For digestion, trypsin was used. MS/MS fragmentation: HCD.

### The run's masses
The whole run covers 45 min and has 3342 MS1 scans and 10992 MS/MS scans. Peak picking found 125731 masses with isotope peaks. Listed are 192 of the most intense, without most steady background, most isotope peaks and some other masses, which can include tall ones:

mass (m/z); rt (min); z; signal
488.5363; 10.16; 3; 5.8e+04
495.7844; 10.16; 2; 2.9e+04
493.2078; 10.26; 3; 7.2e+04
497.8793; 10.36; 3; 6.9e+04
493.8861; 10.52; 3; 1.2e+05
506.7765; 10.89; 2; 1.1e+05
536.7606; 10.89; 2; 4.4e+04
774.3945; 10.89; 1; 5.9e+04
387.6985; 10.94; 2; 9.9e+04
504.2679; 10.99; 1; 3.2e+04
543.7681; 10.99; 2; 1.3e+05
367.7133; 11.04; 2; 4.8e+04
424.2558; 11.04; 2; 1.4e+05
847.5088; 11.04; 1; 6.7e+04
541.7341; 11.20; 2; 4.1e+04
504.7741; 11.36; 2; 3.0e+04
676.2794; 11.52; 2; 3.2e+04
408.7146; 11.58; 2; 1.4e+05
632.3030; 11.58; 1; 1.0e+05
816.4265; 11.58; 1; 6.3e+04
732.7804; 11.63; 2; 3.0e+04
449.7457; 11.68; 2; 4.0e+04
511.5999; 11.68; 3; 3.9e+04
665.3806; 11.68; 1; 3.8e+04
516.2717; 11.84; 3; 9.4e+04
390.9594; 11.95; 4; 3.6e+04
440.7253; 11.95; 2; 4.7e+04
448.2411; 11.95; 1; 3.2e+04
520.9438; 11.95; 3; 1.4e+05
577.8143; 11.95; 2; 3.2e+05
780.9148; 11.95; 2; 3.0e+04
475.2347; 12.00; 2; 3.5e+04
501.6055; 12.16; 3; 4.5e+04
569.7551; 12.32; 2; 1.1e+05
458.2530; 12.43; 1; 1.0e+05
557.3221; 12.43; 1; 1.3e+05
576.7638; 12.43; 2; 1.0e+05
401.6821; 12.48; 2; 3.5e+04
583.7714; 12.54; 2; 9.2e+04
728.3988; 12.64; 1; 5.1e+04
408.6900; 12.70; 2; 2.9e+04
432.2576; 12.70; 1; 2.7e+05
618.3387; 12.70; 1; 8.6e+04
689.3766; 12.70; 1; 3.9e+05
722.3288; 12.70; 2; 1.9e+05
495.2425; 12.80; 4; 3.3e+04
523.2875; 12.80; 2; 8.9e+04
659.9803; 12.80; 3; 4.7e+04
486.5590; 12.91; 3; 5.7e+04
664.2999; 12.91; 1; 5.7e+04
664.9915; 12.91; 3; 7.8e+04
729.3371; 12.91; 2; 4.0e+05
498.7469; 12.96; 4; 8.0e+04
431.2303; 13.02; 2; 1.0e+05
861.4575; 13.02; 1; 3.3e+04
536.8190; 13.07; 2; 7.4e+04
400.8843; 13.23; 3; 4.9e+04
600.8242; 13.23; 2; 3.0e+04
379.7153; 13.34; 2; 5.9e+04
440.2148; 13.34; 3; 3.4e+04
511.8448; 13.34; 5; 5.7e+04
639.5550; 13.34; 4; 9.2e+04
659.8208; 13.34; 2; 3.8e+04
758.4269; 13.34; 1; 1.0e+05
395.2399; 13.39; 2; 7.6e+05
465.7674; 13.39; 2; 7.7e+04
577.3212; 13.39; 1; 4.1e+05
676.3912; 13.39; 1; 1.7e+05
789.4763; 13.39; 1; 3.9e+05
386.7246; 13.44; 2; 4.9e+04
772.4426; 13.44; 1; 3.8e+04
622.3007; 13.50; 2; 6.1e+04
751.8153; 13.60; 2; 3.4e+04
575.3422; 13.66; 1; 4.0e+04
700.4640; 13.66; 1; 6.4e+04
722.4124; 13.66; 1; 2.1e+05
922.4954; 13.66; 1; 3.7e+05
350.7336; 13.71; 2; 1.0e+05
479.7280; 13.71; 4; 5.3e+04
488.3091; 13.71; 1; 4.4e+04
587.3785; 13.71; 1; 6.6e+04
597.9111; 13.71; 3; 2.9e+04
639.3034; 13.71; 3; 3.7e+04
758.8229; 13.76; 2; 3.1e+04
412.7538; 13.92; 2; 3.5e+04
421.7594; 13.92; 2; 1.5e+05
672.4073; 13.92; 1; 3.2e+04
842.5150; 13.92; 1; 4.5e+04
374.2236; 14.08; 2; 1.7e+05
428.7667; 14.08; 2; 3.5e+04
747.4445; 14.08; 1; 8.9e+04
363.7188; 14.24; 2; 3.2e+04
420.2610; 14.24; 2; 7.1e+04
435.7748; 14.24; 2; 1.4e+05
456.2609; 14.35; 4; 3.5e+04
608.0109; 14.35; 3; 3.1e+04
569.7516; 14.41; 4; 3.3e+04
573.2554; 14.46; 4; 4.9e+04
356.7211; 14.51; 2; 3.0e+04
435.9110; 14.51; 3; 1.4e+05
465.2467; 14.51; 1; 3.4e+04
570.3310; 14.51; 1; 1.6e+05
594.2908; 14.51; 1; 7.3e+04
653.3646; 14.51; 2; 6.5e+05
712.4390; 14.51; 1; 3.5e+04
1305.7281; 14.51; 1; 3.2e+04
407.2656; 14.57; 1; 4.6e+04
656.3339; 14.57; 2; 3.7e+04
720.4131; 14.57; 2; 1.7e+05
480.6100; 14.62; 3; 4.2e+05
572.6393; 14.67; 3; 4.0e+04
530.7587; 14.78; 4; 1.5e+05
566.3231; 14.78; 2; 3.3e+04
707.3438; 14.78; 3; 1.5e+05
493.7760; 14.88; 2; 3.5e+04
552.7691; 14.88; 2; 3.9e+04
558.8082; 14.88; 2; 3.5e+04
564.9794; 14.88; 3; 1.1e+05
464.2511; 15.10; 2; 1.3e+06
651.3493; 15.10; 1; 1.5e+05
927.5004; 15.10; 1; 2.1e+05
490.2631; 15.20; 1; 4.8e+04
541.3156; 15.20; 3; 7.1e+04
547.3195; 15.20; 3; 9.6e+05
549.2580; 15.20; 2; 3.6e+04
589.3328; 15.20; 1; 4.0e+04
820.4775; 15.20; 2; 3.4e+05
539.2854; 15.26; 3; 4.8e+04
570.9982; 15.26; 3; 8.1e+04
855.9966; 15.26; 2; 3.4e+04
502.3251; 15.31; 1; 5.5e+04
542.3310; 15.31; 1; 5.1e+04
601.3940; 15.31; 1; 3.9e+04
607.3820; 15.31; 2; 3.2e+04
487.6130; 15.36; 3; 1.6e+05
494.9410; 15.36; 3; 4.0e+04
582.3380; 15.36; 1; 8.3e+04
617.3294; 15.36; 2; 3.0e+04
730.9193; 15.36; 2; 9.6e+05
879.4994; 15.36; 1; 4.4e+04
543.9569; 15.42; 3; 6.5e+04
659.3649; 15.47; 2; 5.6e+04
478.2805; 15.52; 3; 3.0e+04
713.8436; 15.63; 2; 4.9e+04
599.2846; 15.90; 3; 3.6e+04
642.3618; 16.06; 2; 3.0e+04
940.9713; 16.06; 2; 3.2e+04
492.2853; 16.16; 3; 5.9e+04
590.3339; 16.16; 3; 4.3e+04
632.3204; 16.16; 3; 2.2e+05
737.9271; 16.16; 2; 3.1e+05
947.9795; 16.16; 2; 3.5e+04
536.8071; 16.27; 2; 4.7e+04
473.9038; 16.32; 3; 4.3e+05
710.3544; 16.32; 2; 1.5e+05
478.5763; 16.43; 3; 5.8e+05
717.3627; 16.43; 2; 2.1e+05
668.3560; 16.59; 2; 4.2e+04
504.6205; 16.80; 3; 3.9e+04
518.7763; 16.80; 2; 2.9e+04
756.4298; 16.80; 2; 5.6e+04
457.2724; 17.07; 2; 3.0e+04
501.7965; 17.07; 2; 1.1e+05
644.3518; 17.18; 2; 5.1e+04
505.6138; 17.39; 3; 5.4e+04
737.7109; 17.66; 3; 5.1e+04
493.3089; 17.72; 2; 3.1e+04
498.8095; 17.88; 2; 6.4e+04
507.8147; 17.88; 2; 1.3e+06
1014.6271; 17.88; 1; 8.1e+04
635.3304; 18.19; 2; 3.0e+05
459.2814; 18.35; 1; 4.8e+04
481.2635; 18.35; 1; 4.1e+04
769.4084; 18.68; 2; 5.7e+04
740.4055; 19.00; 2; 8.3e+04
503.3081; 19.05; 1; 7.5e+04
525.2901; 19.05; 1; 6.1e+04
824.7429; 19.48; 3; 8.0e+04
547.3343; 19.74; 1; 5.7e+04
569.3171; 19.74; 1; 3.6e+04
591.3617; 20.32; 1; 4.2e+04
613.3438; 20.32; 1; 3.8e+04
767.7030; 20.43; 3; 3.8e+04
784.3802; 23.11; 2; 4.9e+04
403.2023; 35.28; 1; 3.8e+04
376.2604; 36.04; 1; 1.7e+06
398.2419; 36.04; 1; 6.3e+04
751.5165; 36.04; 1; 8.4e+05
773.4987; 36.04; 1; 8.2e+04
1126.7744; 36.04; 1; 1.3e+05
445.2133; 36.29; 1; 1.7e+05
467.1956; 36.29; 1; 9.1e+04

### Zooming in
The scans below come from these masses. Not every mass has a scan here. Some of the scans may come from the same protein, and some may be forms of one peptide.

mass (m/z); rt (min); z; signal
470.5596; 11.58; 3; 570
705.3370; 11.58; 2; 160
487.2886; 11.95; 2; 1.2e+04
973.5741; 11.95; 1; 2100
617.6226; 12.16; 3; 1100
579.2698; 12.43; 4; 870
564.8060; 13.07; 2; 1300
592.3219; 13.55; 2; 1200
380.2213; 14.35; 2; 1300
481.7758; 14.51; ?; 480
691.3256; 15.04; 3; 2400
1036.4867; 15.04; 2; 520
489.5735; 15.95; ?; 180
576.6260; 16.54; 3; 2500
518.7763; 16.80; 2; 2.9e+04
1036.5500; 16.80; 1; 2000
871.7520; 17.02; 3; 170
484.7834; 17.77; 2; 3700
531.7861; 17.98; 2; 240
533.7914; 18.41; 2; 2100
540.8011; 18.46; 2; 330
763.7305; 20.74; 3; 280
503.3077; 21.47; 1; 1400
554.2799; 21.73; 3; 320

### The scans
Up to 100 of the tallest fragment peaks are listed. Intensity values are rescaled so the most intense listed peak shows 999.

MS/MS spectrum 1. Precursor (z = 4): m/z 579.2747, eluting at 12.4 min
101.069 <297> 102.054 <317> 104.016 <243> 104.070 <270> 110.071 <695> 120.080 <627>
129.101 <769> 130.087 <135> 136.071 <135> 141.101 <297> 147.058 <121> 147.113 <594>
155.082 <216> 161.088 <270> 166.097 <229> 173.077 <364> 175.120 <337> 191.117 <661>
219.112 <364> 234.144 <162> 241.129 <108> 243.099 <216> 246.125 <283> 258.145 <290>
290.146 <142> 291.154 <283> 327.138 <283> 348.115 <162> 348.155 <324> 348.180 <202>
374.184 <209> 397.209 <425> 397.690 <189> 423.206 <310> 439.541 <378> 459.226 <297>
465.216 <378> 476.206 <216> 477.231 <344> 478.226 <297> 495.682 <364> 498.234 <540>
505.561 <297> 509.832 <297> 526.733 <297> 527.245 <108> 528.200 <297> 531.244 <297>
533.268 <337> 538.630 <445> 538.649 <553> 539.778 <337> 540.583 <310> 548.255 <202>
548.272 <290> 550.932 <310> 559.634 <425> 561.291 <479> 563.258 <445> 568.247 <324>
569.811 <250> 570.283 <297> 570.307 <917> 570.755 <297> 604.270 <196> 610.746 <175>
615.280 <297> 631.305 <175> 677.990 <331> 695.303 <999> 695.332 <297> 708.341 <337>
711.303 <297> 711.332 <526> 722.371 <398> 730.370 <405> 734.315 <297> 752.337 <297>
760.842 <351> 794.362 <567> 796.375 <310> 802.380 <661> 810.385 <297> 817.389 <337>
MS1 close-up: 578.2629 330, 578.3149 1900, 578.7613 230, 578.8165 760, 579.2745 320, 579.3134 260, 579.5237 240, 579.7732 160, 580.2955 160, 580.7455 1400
Sequences that fit:
1. AFQYHSKE(me)QQC(cam)VVM(ox)AENSK | 0.60
2. AFQYHSK(me)EQQC(cam)VVM(ox)AENSK | 0.30
Peaks accounted for, taking the likeliest candidate: 147.113 is y1; 234.144 is y2; 477.231 is y4; 548.272 is y5; 695.303 is y6; 348.155 is y6^2; 794.362 is y7; 397.690 is y7^2; 527.245 is y9^2; 219.112 is b2; 734.315 is b6; 631.305 is b10^2; 711.303 is b11^2; 760.842 is b12^2; 810.385 is b13^2; 540.583 is b13^3; 129.101 is y1-H2O; 130.087 is y1-NH3; 459.226 is y4-H2O; 531.244 is y5-NH3; 730.370 is y7-CH4SO; 423.206 is b7-NH3^2; 752.337 is b12-NH3^2; 191.117 is a2; 102.054 is imm E; 110.071 is imm H; 120.080 is imm F

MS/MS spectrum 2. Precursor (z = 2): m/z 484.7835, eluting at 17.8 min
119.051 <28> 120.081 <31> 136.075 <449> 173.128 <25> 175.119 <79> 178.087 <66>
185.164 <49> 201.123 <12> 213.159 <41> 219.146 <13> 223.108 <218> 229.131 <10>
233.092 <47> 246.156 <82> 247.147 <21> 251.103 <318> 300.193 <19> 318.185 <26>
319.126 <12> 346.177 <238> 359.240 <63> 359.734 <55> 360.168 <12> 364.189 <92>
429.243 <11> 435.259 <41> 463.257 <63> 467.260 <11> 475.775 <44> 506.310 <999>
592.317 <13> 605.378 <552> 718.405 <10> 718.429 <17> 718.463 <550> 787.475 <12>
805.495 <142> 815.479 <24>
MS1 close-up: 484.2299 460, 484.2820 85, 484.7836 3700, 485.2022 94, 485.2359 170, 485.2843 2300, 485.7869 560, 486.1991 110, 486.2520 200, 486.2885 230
Sequences that fit:
1. YSIVFIAR | 0.99
Peaks accounted for: 175.119 is y1; 246.156 is y2; 359.240 is y3; 506.310 is y4; 605.378 is y5; 718.463 is y6; 359.734 is y6^2; 805.495 is y7; 251.103 is b2; 364.189 is b3; 463.257 is b4; 229.131 is y2-NH3; 233.092 is b2-H2O; 346.177 is b3-H2O; 592.317 is b5-H2O; 223.108 is a2; 435.259 is a4; 475.775 is precursor-H2O^2; 173.128 is int. SI-CO; 185.164 is int. IV-CO; 201.123 is int. SI; 213.159 is int. IV; 300.193 is int. SIV; 120.081 is imm F; 136.075 is imm Y

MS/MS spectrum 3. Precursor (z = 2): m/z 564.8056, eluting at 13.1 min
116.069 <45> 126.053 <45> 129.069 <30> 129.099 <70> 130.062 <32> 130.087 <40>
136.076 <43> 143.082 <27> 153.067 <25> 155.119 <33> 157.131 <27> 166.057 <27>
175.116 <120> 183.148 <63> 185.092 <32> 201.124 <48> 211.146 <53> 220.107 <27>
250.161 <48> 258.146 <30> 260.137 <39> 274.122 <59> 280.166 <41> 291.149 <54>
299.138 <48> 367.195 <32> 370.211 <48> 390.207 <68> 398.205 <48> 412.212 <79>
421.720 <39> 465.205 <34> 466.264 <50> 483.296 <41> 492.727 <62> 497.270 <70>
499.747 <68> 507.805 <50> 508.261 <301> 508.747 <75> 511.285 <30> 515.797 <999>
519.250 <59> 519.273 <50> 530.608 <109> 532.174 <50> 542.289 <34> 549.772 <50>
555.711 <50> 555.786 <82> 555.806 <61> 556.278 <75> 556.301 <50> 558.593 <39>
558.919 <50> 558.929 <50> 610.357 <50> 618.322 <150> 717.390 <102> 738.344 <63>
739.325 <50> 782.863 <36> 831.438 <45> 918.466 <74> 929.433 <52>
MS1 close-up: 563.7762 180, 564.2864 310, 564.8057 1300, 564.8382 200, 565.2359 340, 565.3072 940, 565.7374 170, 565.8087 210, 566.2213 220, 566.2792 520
Sequences that fit:
1. LPSNVVEGSAR | 0.99
Peaks accounted for: 175.116 is y1; 390.207 is y4; 519.250 is y5; 618.322 is y6; 717.390 is y7; 831.438 is y8; 918.466 is y9; 508.261 is y10^2; 211.146 is b2; 412.212 is b4; 511.285 is b5; 610.357 is b6; 499.747 is y10-NH3^2; 280.166 is b3-H2O; 183.148 is a2; 555.806 is precursor-H2O^2; 556.301 is precursor-NH3^2; 299.138 is int. PSN; 398.205 is int. PSNV; 497.270 is int. PSNVV

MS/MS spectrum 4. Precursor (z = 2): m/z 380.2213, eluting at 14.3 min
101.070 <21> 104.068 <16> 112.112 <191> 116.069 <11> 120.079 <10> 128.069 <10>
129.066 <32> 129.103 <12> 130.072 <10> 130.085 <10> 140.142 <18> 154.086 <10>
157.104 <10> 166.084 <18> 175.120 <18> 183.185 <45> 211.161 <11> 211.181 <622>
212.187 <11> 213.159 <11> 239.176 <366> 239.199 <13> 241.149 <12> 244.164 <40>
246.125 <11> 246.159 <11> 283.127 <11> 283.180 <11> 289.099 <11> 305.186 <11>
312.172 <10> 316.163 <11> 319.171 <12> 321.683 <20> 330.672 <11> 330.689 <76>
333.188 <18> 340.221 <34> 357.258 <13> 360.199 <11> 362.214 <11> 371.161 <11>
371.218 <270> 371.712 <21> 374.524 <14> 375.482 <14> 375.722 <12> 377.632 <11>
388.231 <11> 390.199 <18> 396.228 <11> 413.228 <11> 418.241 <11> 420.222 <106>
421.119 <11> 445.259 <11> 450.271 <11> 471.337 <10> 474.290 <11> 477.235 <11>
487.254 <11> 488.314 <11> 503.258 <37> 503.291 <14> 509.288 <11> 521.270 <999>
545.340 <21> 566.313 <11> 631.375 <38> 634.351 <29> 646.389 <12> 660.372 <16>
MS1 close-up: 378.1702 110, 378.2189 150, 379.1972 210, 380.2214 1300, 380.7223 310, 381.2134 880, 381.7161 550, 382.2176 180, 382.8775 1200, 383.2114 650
Sequences that fit:
1. (+26)-VLTSSAR | 0.65
Peaks accounted for: 175.120 is y1; 246.159 is y2; 333.188 is y3; 420.222 is y4; 521.270 is y5; 634.351 is y6; 239.176 is b2; 340.221 is b3; 316.163 is y3-NH3; 503.258 is y5-H2O; 211.181 is a2; 371.218 is precursor-H2O^2; 371.712 is precursor-NH3^2

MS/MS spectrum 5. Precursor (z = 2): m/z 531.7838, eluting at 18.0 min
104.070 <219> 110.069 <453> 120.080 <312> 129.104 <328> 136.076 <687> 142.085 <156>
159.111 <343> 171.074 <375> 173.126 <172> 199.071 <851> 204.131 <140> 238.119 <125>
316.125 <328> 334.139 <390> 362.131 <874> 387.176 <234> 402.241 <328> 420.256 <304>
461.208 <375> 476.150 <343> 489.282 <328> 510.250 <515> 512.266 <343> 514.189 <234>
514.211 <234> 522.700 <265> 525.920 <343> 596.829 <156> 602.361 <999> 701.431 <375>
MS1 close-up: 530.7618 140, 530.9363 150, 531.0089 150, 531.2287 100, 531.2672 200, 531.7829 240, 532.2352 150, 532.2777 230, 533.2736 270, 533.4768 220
Sequences that fit:
1. (+26)-DGYVLSLNR | 0.90
Peaks accounted for: 402.241 is y3; 489.282 is y4; 602.361 is y5; 701.431 is y6; 199.071 is b2; 362.131 is b3; 461.208 is b4; 171.074 is a2; 334.139 is a3; 136.076 is imm Y

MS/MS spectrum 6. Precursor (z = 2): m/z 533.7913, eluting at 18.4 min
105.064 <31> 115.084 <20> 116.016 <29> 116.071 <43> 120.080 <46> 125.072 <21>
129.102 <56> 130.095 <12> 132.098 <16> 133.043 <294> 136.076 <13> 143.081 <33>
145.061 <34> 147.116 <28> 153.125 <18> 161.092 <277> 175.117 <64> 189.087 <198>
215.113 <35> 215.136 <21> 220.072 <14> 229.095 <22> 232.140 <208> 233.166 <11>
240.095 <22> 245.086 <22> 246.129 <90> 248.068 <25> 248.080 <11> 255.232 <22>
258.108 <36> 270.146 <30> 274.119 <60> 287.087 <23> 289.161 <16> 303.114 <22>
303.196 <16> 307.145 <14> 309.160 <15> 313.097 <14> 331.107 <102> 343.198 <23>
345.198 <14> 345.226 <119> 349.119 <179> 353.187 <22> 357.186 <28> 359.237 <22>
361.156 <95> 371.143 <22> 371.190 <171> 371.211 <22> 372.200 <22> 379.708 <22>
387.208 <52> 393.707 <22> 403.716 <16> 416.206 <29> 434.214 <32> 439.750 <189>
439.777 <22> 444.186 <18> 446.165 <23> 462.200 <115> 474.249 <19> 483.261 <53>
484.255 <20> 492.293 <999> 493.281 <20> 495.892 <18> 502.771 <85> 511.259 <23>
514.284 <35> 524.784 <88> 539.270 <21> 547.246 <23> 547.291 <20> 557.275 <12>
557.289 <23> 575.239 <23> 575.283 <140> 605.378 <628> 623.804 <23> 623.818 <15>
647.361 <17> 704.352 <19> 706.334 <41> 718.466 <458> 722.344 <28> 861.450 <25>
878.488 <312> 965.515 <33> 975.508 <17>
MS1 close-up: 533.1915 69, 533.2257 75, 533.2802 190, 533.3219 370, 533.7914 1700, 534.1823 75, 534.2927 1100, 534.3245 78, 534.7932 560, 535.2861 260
Sequences that fit:
1. TSC(cam)LLFLGR | 0.99
Peaks accounted for: 175.117 is y1; 232.140 is y2; 345.226 is y3; 492.293 is y4; 605.378 is y5; 303.196 is y5^2; 718.466 is y6; 878.488 is y7; 439.750 is y7^2; 965.515 is y8; 483.261 is y8^2; 189.087 is b2; 349.119 is b3; 462.200 is b4; 575.283 is b5; 722.344 is b6; 215.113 is y2-NH3; 861.450 is y7-NH3; 331.107 is b3-H2O; 444.186 is b4-H2O; 557.275 is b5-H2O; 704.352 is b6-H2O; 161.092 is a2; 547.291 is a5; 524.784 is precursor-H2O^2; 246.129 is int. C(cam)L-CO; 248.068 is int. SC(cam); 274.119 is int. C(cam)L; 361.156 is int. SC(cam)L; 387.208 is int. C(cam)LL; 120.080 is imm F; 133.043 is imm C(cam)

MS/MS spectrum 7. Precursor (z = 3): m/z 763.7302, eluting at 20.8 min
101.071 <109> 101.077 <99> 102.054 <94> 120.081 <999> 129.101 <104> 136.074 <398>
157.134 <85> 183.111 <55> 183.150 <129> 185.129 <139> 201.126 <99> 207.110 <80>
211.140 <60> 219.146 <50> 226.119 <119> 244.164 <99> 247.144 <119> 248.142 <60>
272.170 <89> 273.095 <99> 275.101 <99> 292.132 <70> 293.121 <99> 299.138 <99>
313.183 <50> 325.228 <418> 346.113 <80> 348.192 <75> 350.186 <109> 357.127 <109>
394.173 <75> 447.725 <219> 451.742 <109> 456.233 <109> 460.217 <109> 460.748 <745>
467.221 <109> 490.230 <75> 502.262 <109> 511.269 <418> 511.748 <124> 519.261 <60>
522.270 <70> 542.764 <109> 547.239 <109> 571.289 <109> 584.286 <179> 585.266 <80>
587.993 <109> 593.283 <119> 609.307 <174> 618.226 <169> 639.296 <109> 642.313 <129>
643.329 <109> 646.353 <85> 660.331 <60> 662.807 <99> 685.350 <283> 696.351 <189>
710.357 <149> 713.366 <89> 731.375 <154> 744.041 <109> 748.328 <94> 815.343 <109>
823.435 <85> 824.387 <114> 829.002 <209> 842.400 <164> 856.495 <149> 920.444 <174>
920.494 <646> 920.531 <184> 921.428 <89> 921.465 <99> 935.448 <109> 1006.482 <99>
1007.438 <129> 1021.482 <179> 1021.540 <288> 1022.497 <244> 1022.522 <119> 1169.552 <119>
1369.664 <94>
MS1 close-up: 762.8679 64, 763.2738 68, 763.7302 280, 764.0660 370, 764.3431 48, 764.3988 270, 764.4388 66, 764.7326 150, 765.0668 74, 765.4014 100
Sequences that fit:
1. ALQM(ox)SLAYQFVTPLTSM(ox)TVR | 0.99
Peaks accounted for: 522.270 is y4; 609.307 is y5; 710.357 is y6; 823.435 is y7; 920.494 is y8; 460.748 is y8^2; 1021.540 is y9; 511.269 is y9^2; 185.129 is b2; 313.183 is b3; 460.217 is b4; 660.331 is b6; 731.375 is b7; 1022.497 is b9; 1169.552 is b10; 1369.664 is b12; 646.353 is y6-CH4SO; 451.742 is y8-H2O^2; 502.262 is y9-H2O^2; 713.366 is b7-H2O; 157.134 is a2; 201.126 is int. SL; 247.144 is int. FV; 348.192 is int. LAY; 101.071 is imm Q; 120.081 is imm F; 136.074 is imm Y

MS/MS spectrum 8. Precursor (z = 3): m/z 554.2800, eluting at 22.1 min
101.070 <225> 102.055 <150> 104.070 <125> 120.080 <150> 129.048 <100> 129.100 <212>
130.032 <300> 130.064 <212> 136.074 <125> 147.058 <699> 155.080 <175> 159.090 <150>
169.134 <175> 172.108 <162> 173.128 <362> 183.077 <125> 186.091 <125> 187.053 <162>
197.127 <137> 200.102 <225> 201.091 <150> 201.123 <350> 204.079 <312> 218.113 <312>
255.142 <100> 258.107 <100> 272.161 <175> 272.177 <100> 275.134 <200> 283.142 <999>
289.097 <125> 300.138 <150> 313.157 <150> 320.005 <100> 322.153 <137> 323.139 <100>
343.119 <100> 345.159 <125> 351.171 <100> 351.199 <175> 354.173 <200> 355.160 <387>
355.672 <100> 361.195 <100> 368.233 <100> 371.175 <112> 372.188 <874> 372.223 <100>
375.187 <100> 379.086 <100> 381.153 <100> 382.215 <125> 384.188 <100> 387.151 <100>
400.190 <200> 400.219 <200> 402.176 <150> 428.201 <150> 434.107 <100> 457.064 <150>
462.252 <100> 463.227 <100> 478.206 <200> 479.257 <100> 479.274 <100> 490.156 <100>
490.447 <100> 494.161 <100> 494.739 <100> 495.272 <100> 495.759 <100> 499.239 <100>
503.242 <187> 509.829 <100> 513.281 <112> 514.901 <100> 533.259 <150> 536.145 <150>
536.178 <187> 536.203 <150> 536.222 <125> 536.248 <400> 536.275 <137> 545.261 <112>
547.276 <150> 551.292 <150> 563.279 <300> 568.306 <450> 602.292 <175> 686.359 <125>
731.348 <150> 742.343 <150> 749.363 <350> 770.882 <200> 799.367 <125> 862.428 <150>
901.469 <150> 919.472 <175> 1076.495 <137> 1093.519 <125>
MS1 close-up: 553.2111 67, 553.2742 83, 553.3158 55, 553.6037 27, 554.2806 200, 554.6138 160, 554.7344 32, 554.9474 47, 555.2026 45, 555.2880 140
Sequences that fit:
1. SIAQYWLGC(pam)PVPGQA | 0.90
Peaks accounted for: 218.113 is y2; 275.134 is y3; 372.188 is y4; 568.306 is y6; 742.343 is y7; 799.367 is y8; 201.123 is b2; 272.161 is b3; 400.219 is b4; 563.279 is b5; 749.363 is b6; 919.472 is b8; 1093.519 is b9; 200.102 is y2-H2O; 201.091 is y2-NH3; 258.107 is y3-NH3; 355.160 is y4-NH3; 551.292 is y6-NH3; 382.215 is b4-H2O; 545.261 is b5-H2O; 731.348 is b6-H2O; 901.469 is b8-H2O; 1076.495 is b9-NH3; 173.128 is a2; 372.223 is a4; 283.142 is int. PGQ; 345.159 is int. LGC(pam); 351.199 is int. PVPG; 371.175 is int. C(pam)PV; 478.206 is int. QYW; 479.257 is int. PVPGQ; 101.070 is imm Q; 136.074 is imm Y; 159.090 is imm W

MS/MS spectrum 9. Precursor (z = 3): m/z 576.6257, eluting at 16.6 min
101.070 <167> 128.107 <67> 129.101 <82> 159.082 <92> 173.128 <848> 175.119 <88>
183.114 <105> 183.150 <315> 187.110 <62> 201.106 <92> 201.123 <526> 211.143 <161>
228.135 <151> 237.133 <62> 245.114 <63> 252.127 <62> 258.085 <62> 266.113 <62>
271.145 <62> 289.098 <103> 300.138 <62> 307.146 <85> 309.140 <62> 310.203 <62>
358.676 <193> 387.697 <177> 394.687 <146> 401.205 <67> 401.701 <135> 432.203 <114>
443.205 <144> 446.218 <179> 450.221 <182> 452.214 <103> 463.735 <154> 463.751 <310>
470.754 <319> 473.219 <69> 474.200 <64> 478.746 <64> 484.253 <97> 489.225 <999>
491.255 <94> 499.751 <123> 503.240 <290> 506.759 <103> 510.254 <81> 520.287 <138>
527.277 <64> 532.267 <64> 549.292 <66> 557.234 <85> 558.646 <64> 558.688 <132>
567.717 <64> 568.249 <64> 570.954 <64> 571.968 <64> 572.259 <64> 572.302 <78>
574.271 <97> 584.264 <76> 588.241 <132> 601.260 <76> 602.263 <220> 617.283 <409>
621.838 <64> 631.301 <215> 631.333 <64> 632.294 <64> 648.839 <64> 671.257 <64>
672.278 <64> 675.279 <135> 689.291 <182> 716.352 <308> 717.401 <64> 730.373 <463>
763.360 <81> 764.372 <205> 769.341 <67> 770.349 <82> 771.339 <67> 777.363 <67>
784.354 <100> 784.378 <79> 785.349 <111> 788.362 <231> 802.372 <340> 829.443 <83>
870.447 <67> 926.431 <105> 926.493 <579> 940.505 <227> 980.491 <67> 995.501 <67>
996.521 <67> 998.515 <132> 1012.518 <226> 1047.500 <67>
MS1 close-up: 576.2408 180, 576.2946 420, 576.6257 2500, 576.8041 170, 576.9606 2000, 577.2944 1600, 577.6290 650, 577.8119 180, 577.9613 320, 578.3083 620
Sequences that fit:
1. TVEAC(pam)NLPIVQGPC(cam)R | 0.70
Peaks accounted for: 175.119 is y1; 432.203 is y3; 489.225 is y4; 245.114 is y4^2; 617.283 is y5; 309.140 is y5^2; 716.352 is y6; 358.676 is y6^2; 829.443 is y7; 926.493 is y8; 463.751 is y8^2; 520.287 is y9^2; 764.372 is y13^2; 201.123 is b2; 401.205 is b4; 689.291 is b6; 802.372 is b7; 1012.518 is b9; 183.114 is b2-H2O; 557.234 is b5-H2O; 672.278 is b6-NH3; 784.354 is b7-H2O; 785.349 is b7-NH3; 995.501 is b9-NH3; 173.128 is a2; 570.954 is precursor-NH3^3; 183.150 is int. LP-CO; 211.143 is int. LP; 228.135 is int. NL; 289.098 is int. C(pam)N; 473.219 is int. AC(pam)NL; 474.200 is int. VEAC(pam); 101.070 is imm Q

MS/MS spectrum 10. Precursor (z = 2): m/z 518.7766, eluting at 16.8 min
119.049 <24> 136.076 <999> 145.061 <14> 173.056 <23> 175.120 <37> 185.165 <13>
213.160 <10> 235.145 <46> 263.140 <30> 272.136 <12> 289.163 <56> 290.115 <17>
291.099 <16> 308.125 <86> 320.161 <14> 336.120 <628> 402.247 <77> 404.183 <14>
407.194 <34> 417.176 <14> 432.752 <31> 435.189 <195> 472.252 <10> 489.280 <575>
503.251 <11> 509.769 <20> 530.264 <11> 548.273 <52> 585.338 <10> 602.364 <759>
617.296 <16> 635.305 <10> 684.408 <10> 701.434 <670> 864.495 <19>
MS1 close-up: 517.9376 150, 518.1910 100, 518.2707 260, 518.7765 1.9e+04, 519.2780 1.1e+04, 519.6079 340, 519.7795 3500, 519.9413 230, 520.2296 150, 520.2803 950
Against scan 5, the neutral mass is about 26.01 Da lighter. The peaks in common include that scan's y3, y4, y5 and y6. Moved by the same mass: that scan's b2 to 173.056, b3 to 336.120, b4 to 435.189.
Sequences that fit:
1. DGYVLSLNR | 0.99
Peaks accounted for: 175.120 is y1; 289.163 is y2; 402.247 is y3; 489.280 is y4; 602.364 is y5; 701.434 is y6; 864.495 is y7; 432.752 is y7^2; 173.056 is b2; 336.120 is b3; 435.189 is b4; 548.273 is b5; 635.305 is b6; 272.136 is y2-NH3; 472.252 is y4-NH3; 585.338 is y5-NH3; 684.408 is y6-NH3; 417.176 is b4-H2O; 530.264 is b5-H2O; 617.296 is b6-H2O; 145.061 is a2; 308.125 is a3; 407.194 is a4; 509.769 is precursor-H2O^2; 185.165 is int. VL-CO; 213.160 is int. VL; 235.145 is int. YV-CO; 263.140 is int. YV; 320.161 is int. GYV; 136.076 is imm Y

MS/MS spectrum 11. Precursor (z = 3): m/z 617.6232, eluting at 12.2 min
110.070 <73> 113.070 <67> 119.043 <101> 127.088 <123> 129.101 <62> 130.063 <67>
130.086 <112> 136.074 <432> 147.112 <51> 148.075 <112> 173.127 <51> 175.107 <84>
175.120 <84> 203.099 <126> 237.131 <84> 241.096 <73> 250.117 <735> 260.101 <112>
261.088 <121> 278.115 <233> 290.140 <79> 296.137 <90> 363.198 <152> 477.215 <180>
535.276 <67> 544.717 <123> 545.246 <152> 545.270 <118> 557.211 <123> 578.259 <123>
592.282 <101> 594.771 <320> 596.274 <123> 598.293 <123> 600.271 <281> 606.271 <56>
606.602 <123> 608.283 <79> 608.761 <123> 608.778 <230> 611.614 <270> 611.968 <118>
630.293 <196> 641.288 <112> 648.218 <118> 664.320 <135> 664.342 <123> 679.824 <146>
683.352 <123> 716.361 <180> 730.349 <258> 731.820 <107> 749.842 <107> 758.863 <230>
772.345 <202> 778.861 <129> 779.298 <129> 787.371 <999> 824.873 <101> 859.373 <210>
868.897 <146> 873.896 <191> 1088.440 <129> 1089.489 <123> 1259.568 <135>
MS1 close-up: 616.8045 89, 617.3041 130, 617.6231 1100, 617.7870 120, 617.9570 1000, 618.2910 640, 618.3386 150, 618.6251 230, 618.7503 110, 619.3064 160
Sequences that fit:
1. NYGGTVAVTESGHTC(pam)QR | 0.75
Peaks accounted for: 175.120 is y1; 477.215 is y3; 772.345 is y6; 859.373 is y7; 1089.489 is y9; 545.246 is y9^2; 594.771 is y10^2; 1259.568 is y11; 630.293 is y11^2; 679.824 is y12^2; 730.349 is y13^2; 758.863 is y14^2; 787.371 is y15^2; 868.897 is y16^2; 278.115 is b2; 592.282 is b6; 778.861 is y15-NH3^2; 260.101 is b2-H2O; 261.088 is b2-NH3; 250.117 is a2; 611.614 is precursor-H2O^3; 296.137 is int. GHT; 110.070 is imm H; 136.074 is imm Y

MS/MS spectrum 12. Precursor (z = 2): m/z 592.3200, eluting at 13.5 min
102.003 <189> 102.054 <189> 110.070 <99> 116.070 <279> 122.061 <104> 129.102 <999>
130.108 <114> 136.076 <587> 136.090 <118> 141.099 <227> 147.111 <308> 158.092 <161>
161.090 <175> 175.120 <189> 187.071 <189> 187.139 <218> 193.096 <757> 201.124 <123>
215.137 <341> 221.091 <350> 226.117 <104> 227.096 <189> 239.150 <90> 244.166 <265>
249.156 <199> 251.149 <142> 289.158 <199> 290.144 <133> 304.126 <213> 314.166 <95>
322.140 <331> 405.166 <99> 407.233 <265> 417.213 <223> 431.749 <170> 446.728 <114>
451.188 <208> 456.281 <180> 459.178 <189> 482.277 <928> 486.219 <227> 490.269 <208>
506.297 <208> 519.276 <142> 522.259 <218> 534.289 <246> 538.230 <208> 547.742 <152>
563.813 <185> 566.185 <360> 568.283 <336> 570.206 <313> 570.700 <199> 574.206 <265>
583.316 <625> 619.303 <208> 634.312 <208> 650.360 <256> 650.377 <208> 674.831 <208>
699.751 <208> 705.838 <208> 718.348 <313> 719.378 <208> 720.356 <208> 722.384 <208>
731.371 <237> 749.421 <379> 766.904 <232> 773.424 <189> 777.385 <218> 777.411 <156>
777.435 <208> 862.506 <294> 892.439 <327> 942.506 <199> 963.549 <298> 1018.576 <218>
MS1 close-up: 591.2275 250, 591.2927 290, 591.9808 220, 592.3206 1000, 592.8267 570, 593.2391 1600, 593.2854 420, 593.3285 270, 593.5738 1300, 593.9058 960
Sequences that fit:
1. GYTLVKDYPK | 0.99
Peaks accounted for: 147.111 is y1; 244.166 is y2; 407.233 is y3; 522.259 is y4; 650.360 is y5; 749.421 is y6; 862.506 is y7; 431.749 is y7^2; 963.549 is y8; 482.277 is y8^2; 563.813 is y9^2; 221.091 is b2; 322.140 is b3; 534.289 is b5; 777.411 is b7; 519.276 is b9^2; 129.102 is y1-H2O; 304.126 is b3-H2O; 417.213 is b4-H2O; 193.096 is a2; 506.297 is a5; 583.316 is precursor-H2O^2; 456.281 is int. LVKD; 136.076 is imm Y

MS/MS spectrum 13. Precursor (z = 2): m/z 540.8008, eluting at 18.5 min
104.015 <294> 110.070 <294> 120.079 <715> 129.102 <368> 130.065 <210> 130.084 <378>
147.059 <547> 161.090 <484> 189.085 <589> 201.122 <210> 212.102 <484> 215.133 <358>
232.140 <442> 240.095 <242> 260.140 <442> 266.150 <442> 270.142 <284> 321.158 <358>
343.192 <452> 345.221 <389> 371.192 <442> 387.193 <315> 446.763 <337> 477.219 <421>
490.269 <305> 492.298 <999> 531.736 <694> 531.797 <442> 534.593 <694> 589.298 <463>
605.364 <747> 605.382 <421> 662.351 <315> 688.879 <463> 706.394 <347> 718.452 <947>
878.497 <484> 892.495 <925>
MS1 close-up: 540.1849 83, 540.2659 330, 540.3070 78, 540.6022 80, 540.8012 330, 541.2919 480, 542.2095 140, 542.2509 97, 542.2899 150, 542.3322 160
Relative to scan 6, this peptide measures about 14.02 Da heavier. Recurring here: scan 6's b2, y2, y3, y4, y5 and y6. Moved by the same mass, divided by the ion's charge: scan 6's b5 to 589.298, y7 to 892.495, y7^2 to 446.763, y8^2 to 490.269.
Sequences that fit:
1. TSC(pam)LLFLGR | 0.90
Peaks accounted for: 232.140 is y2; 345.221 is y3; 492.298 is y4; 605.382 is y5; 718.452 is y6; 892.495 is y7; 446.763 is y7^2; 490.269 is y8^2; 189.085 is b2; 589.298 is b5; 161.090 is a2; 531.797 is precursor-H2O^2; 120.079 is imm F

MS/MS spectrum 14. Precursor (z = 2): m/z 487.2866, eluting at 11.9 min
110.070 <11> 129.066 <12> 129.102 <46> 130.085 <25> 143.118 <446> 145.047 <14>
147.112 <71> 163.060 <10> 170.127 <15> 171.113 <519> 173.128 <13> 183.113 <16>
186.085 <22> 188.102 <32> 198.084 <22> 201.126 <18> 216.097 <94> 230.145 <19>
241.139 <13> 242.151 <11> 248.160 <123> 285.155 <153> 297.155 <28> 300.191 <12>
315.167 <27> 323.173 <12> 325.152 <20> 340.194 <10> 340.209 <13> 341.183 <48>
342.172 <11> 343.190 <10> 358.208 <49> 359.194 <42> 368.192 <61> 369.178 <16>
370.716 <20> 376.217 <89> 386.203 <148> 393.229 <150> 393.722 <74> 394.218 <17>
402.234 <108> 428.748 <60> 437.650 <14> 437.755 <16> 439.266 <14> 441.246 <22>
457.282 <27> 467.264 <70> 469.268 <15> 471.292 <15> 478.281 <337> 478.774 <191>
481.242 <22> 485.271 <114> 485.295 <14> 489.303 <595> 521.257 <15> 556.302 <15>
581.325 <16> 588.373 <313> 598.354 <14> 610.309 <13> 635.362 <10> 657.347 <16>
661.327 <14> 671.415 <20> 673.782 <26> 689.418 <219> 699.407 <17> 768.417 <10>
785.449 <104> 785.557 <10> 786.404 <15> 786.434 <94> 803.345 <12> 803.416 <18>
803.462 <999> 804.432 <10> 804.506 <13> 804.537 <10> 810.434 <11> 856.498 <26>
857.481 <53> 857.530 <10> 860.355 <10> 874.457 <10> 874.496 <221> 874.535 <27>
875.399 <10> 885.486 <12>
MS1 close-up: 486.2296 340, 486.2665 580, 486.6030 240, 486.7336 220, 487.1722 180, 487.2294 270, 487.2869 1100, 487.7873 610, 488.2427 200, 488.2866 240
Sequences that fit:
1. VANTVIQTK | 0.99
Peaks accounted for: 147.112 is y1; 248.160 is y2; 376.217 is y3; 489.303 is y4; 588.373 is y5; 689.418 is y6; 803.462 is y7; 402.234 is y7^2; 874.496 is y8; 437.755 is y8^2; 171.113 is b2; 285.155 is b3; 386.203 is b4; 485.271 is b5; 598.354 is b6; 129.102 is y1-H2O; 130.085 is y1-NH3; 358.208 is y3-H2O; 359.194 is y3-NH3; 471.292 is y4-H2O; 785.449 is y7-H2O; 786.434 is y7-NH3; 393.229 is y7-H2O^2; 393.722 is y7-NH3^2; 428.748 is y8-H2O^2; 368.192 is b4-H2O; 369.178 is b4-NH3; 467.264 is b5-H2O; 581.325 is b6-NH3; 810.434 is b8-NH3; 143.118 is a2; 478.281 is precursor-H2O^2; 478.774 is precursor-NH3^2; 186.085 is int. AN; 188.102 is int. NT-CO; 216.097 is int. NT; 242.151 is int. IQ; 297.155 is int. NTV-H2O; 315.167 is int. NTV

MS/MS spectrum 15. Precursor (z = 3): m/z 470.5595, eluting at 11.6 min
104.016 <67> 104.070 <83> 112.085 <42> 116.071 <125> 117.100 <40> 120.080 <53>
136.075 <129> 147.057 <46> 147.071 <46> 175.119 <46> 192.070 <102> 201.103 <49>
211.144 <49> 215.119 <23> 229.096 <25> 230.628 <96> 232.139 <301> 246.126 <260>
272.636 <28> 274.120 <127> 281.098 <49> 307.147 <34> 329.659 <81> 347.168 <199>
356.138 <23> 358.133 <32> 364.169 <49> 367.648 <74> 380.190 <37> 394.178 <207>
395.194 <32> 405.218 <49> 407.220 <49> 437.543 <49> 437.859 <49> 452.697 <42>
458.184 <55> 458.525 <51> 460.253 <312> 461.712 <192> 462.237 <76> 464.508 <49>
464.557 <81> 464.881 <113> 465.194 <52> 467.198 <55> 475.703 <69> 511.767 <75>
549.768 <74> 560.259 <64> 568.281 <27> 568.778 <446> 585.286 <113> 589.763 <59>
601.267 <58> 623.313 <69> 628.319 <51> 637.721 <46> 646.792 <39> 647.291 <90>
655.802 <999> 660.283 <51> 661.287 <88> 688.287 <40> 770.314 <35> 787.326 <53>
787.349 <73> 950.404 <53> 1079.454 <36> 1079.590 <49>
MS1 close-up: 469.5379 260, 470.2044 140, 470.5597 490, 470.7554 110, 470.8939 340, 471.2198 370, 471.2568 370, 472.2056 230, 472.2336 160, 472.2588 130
Sequences that fit:
1. VC(pam)NRNEYLDGR | 0.90
Peaks accounted for: 175.119 is y1; 232.139 is y2; 347.168 is y3; 460.253 is y4; 230.628 is y4^2; 623.313 is y5; 568.778 is y9^2; 655.802 is y10^2; 274.120 is b2; 272.636 is b4^2; 329.659 is b5^2; 787.349 is b6; 394.178 is b6^2; 950.404 is b7; 475.703 is b7^2; 589.763 is b9^2; 560.259 is y9-NH3^2; 646.792 is y10-H2O^2; 647.291 is y10-NH3^2; 770.314 is b6-NH3; 467.198 is b7-NH3^2; 246.126 is a2; 464.557 is precursor-H2O^3; 464.881 is precursor-NH3^3; 112.085 is imm R-NH3; 136.075 is imm Y

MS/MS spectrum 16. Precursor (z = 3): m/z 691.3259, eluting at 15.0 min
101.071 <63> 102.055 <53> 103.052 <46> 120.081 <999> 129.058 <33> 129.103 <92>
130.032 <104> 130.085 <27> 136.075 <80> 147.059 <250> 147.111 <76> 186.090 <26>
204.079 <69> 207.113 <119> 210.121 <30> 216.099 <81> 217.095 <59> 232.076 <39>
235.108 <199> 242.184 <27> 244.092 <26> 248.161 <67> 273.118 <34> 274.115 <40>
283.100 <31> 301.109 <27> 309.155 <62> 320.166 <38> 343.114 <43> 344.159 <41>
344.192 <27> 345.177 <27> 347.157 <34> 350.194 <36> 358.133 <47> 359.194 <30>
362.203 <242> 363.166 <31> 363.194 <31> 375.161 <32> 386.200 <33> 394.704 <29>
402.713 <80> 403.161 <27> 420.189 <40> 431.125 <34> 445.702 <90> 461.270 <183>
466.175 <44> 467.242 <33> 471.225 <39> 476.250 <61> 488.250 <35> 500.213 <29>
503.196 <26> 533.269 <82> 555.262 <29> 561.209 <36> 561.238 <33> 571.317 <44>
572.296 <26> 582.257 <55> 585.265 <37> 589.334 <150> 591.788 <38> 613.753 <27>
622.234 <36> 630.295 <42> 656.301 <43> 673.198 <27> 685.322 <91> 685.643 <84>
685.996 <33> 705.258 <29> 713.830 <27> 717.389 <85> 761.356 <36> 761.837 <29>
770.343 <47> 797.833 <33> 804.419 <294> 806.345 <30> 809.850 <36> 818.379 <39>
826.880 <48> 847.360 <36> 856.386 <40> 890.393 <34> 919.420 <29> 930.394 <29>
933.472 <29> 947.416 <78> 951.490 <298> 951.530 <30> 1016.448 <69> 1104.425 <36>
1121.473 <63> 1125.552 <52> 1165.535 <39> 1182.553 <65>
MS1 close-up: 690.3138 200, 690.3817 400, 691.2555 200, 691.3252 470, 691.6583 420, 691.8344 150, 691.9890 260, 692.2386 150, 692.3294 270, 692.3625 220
Sequences that fit:
1. FSGQLNNEGC(pam)FSQQVNTK | 0.90
Peaks accounted for: 147.111 is y1; 248.161 is y2; 362.203 is y3; 461.270 is y4; 589.334 is y5; 717.389 is y6; 359.194 is y6^2; 804.419 is y7; 402.713 is y7^2; 951.490 is y8; 476.250 is y8^2; 1125.552 is y9; 1182.553 is y10; 591.788 is y10^2; 656.301 is y11^2; 770.343 is y13^2; 826.880 is y14^2; 919.420 is y16^2; 235.108 is b2; 420.189 is b4; 533.269 is b5; 761.356 is b7; 890.393 is b8; 947.416 is b9; 1121.473 is b10; 129.103 is y1-H2O; 130.085 is y1-NH3; 344.192 is y3-H2O; 345.177 is y3-NH3; 571.317 is y5-H2O; 572.296 is y5-NH3; 350.194 is y6-H2O^2; 933.472 is y8-H2O; 467.242 is y8-H2O^2; 1165.535 is y10-NH3; 761.837 is y13-NH3^2; 818.379 is y14-NH3^2; 217.095 is b2-H2O; 274.115 is b3-H2O; 403.161 is b4-NH3; 630.295 is b6-NH3; 930.394 is b9-NH3; 1104.425 is b10-NH3; 207.113 is a2; 685.322 is precursor-H2O^3; 685.643 is precursor-NH3^3; 204.079 is int. GC(pam)-CO; 216.099 is int. SQ; 232.076 is int. GC(pam); 244.092 is int. NE; 273.118 is int. SGQ; 358.133 is int. NNE; 363.166 is int. FSQ; 386.200 is int. SGQL; 466.175 is int. GC(pam)FS; 101.071 is imm Q; 102.055 is imm E; 120.081 is imm F

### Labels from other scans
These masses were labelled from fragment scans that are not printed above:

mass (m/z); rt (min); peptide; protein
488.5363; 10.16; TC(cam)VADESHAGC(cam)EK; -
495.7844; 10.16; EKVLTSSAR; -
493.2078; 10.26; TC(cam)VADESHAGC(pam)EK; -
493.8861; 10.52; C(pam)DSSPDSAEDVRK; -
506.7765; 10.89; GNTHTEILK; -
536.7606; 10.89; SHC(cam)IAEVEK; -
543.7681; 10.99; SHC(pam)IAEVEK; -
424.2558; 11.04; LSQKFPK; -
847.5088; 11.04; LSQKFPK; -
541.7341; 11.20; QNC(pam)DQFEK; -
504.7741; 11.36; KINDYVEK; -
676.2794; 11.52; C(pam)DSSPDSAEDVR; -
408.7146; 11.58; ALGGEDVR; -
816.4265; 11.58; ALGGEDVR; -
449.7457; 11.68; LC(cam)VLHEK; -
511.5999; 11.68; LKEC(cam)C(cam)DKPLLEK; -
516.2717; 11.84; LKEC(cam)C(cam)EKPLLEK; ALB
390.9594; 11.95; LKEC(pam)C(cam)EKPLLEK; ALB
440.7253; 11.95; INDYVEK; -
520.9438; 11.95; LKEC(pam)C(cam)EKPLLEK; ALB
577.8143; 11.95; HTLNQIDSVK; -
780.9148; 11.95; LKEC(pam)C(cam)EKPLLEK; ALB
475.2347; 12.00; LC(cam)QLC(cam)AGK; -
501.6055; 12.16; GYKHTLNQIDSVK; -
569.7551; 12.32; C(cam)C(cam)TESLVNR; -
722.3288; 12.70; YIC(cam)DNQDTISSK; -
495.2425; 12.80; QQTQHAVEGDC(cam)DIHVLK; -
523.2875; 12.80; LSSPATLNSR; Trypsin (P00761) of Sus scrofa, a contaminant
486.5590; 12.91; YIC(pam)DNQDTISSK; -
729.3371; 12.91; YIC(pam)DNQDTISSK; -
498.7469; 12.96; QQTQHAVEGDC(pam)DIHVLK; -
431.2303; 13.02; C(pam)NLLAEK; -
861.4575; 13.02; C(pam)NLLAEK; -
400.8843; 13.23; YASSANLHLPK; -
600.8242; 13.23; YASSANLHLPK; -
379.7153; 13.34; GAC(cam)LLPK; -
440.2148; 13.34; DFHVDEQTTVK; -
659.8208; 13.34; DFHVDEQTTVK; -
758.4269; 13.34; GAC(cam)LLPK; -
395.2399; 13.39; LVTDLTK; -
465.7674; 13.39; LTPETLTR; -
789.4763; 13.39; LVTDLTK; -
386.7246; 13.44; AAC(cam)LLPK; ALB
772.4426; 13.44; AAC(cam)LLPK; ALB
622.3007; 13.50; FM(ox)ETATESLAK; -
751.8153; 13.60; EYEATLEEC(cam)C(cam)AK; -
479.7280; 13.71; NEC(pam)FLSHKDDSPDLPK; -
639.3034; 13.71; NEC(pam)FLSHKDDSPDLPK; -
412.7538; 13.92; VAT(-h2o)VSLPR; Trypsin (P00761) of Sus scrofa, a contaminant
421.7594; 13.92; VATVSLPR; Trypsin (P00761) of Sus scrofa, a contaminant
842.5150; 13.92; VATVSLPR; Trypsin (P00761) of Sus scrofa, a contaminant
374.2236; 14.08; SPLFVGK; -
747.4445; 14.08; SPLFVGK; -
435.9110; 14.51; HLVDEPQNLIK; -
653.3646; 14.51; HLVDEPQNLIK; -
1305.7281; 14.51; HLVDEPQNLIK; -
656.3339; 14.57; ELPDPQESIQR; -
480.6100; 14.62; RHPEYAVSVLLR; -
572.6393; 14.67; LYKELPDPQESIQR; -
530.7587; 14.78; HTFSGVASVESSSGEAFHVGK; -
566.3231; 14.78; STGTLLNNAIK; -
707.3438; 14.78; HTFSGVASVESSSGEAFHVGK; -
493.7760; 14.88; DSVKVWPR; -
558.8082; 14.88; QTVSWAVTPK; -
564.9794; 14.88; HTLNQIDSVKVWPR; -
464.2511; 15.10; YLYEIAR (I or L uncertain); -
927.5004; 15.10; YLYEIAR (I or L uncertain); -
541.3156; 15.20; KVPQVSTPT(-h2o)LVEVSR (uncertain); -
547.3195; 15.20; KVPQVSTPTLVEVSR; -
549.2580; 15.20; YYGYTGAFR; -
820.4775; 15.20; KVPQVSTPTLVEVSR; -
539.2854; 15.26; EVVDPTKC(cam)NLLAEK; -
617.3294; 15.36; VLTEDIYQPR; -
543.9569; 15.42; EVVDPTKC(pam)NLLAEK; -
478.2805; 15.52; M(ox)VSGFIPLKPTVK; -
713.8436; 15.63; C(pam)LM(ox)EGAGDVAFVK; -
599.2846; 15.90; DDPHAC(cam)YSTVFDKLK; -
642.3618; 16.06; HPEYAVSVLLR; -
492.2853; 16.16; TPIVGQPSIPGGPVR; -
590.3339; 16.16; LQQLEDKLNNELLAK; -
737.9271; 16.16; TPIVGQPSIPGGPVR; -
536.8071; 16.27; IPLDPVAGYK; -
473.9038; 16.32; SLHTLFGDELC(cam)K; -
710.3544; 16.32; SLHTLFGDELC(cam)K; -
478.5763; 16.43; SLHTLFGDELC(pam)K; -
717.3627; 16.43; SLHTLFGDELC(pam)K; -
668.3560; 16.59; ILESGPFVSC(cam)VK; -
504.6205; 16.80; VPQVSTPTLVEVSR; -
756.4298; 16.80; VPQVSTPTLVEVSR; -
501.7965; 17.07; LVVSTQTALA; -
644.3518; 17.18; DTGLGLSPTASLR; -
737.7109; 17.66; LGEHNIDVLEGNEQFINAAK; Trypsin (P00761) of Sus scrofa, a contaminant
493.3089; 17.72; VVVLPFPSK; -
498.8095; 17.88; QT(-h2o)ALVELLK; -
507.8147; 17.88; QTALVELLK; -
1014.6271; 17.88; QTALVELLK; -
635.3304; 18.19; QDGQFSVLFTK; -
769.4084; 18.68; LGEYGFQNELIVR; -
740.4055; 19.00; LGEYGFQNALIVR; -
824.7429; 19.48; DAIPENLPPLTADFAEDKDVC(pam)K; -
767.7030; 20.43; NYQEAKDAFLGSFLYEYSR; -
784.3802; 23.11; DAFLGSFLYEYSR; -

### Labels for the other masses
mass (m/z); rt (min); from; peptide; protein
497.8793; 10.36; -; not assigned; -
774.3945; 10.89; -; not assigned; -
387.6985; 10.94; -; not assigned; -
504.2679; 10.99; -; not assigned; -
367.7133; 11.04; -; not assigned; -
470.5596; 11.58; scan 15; VC(pam)NRNEYLDGR; -
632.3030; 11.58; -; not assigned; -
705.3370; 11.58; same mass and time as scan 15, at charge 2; VC(pam)NRNEYLDGR; -
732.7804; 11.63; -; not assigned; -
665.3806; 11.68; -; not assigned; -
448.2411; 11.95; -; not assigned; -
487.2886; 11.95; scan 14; VANTVIQTK; -
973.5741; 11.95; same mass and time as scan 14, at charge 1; VANTVIQTK; -
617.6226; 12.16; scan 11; NYGGTVAVTESGHTC(pam)QR (uncertain); -
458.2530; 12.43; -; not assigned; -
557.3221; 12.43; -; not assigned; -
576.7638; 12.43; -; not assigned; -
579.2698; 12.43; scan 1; AFQYHSKE(me)QQC(cam)VVM(ox)AENSK (site uncertain); -
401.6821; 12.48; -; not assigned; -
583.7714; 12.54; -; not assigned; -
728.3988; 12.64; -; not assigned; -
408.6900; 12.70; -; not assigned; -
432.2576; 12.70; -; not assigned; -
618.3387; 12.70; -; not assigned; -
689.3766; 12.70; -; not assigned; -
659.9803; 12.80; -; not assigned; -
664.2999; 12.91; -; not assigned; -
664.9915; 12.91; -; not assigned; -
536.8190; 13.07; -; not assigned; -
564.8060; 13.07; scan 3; LPSNVVEGSAR; -
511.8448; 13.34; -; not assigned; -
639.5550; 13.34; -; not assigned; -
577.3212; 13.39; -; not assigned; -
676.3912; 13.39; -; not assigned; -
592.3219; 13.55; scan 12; GYTLVKDYPK; -
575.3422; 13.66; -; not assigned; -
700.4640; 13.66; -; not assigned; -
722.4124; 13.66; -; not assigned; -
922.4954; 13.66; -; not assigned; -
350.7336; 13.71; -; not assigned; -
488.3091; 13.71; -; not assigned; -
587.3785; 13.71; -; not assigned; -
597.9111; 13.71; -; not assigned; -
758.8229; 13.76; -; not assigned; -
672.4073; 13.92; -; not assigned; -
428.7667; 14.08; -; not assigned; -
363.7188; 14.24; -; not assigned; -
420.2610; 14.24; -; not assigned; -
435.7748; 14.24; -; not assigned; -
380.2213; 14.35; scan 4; (+26)-VLTSSAR (uncertain); -
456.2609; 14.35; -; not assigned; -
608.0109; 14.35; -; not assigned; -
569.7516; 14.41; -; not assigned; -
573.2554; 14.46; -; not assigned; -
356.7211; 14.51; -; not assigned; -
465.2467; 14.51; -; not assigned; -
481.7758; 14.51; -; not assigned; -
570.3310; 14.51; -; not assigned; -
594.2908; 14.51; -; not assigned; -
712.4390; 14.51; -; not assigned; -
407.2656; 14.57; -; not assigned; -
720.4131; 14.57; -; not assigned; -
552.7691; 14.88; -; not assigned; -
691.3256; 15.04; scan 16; FSGQLNNEGC(pam)FSQQVNTK; -
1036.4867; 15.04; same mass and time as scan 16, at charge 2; FSGQLNNEGC(pam)FSQQVNTK; -
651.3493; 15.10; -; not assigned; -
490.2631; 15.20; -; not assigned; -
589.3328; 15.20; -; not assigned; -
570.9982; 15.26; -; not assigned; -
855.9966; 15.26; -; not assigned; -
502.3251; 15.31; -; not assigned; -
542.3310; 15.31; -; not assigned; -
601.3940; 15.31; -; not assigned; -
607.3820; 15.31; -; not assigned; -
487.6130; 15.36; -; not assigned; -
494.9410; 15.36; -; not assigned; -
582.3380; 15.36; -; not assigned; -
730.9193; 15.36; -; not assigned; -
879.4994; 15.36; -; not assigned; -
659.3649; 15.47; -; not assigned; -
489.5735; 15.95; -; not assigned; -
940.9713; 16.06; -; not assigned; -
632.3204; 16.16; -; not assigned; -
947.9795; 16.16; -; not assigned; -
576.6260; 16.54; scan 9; TVEAC(pam)NLPIVQGPC(cam)R (uncertain); -
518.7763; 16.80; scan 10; DGYVLSLNR; -
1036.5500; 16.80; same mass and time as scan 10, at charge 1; DGYVLSLNR; -
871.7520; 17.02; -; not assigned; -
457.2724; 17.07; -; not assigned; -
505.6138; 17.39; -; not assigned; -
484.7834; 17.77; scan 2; YSIVFIAR; -
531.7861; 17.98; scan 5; (+26)-DGYVLSLNR; -
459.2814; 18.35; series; probably an ethoxylated polymer, in a series with steps of C2H4O; -
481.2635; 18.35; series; probably an ethoxylated polymer, in a series with steps of C2H4O; -
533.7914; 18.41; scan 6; TSC(cam)LLFLGR; -
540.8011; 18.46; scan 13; TSC(pam)LLFLGR; -
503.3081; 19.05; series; probably an ethoxylated polymer, in a series with steps of C2H4O; -
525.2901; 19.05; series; probably an ethoxylated polymer, in a series with steps of C2H4O; -
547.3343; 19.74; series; probably an ethoxylated polymer, in a series with steps of C2H4O; -
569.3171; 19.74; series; probably an ethoxylated polymer, in a series with steps of C2H4O; -
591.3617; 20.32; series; probably an ethoxylated polymer, in a series with steps of C2H4O; -
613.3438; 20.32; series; probably an ethoxylated polymer, in a series with steps of C2H4O; -
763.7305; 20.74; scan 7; ALQM(ox)SLAYQFVTPLTSM(ox)TVR; -
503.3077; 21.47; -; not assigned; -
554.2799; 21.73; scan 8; SIAQYWLGC(pam)PVPGQA; -
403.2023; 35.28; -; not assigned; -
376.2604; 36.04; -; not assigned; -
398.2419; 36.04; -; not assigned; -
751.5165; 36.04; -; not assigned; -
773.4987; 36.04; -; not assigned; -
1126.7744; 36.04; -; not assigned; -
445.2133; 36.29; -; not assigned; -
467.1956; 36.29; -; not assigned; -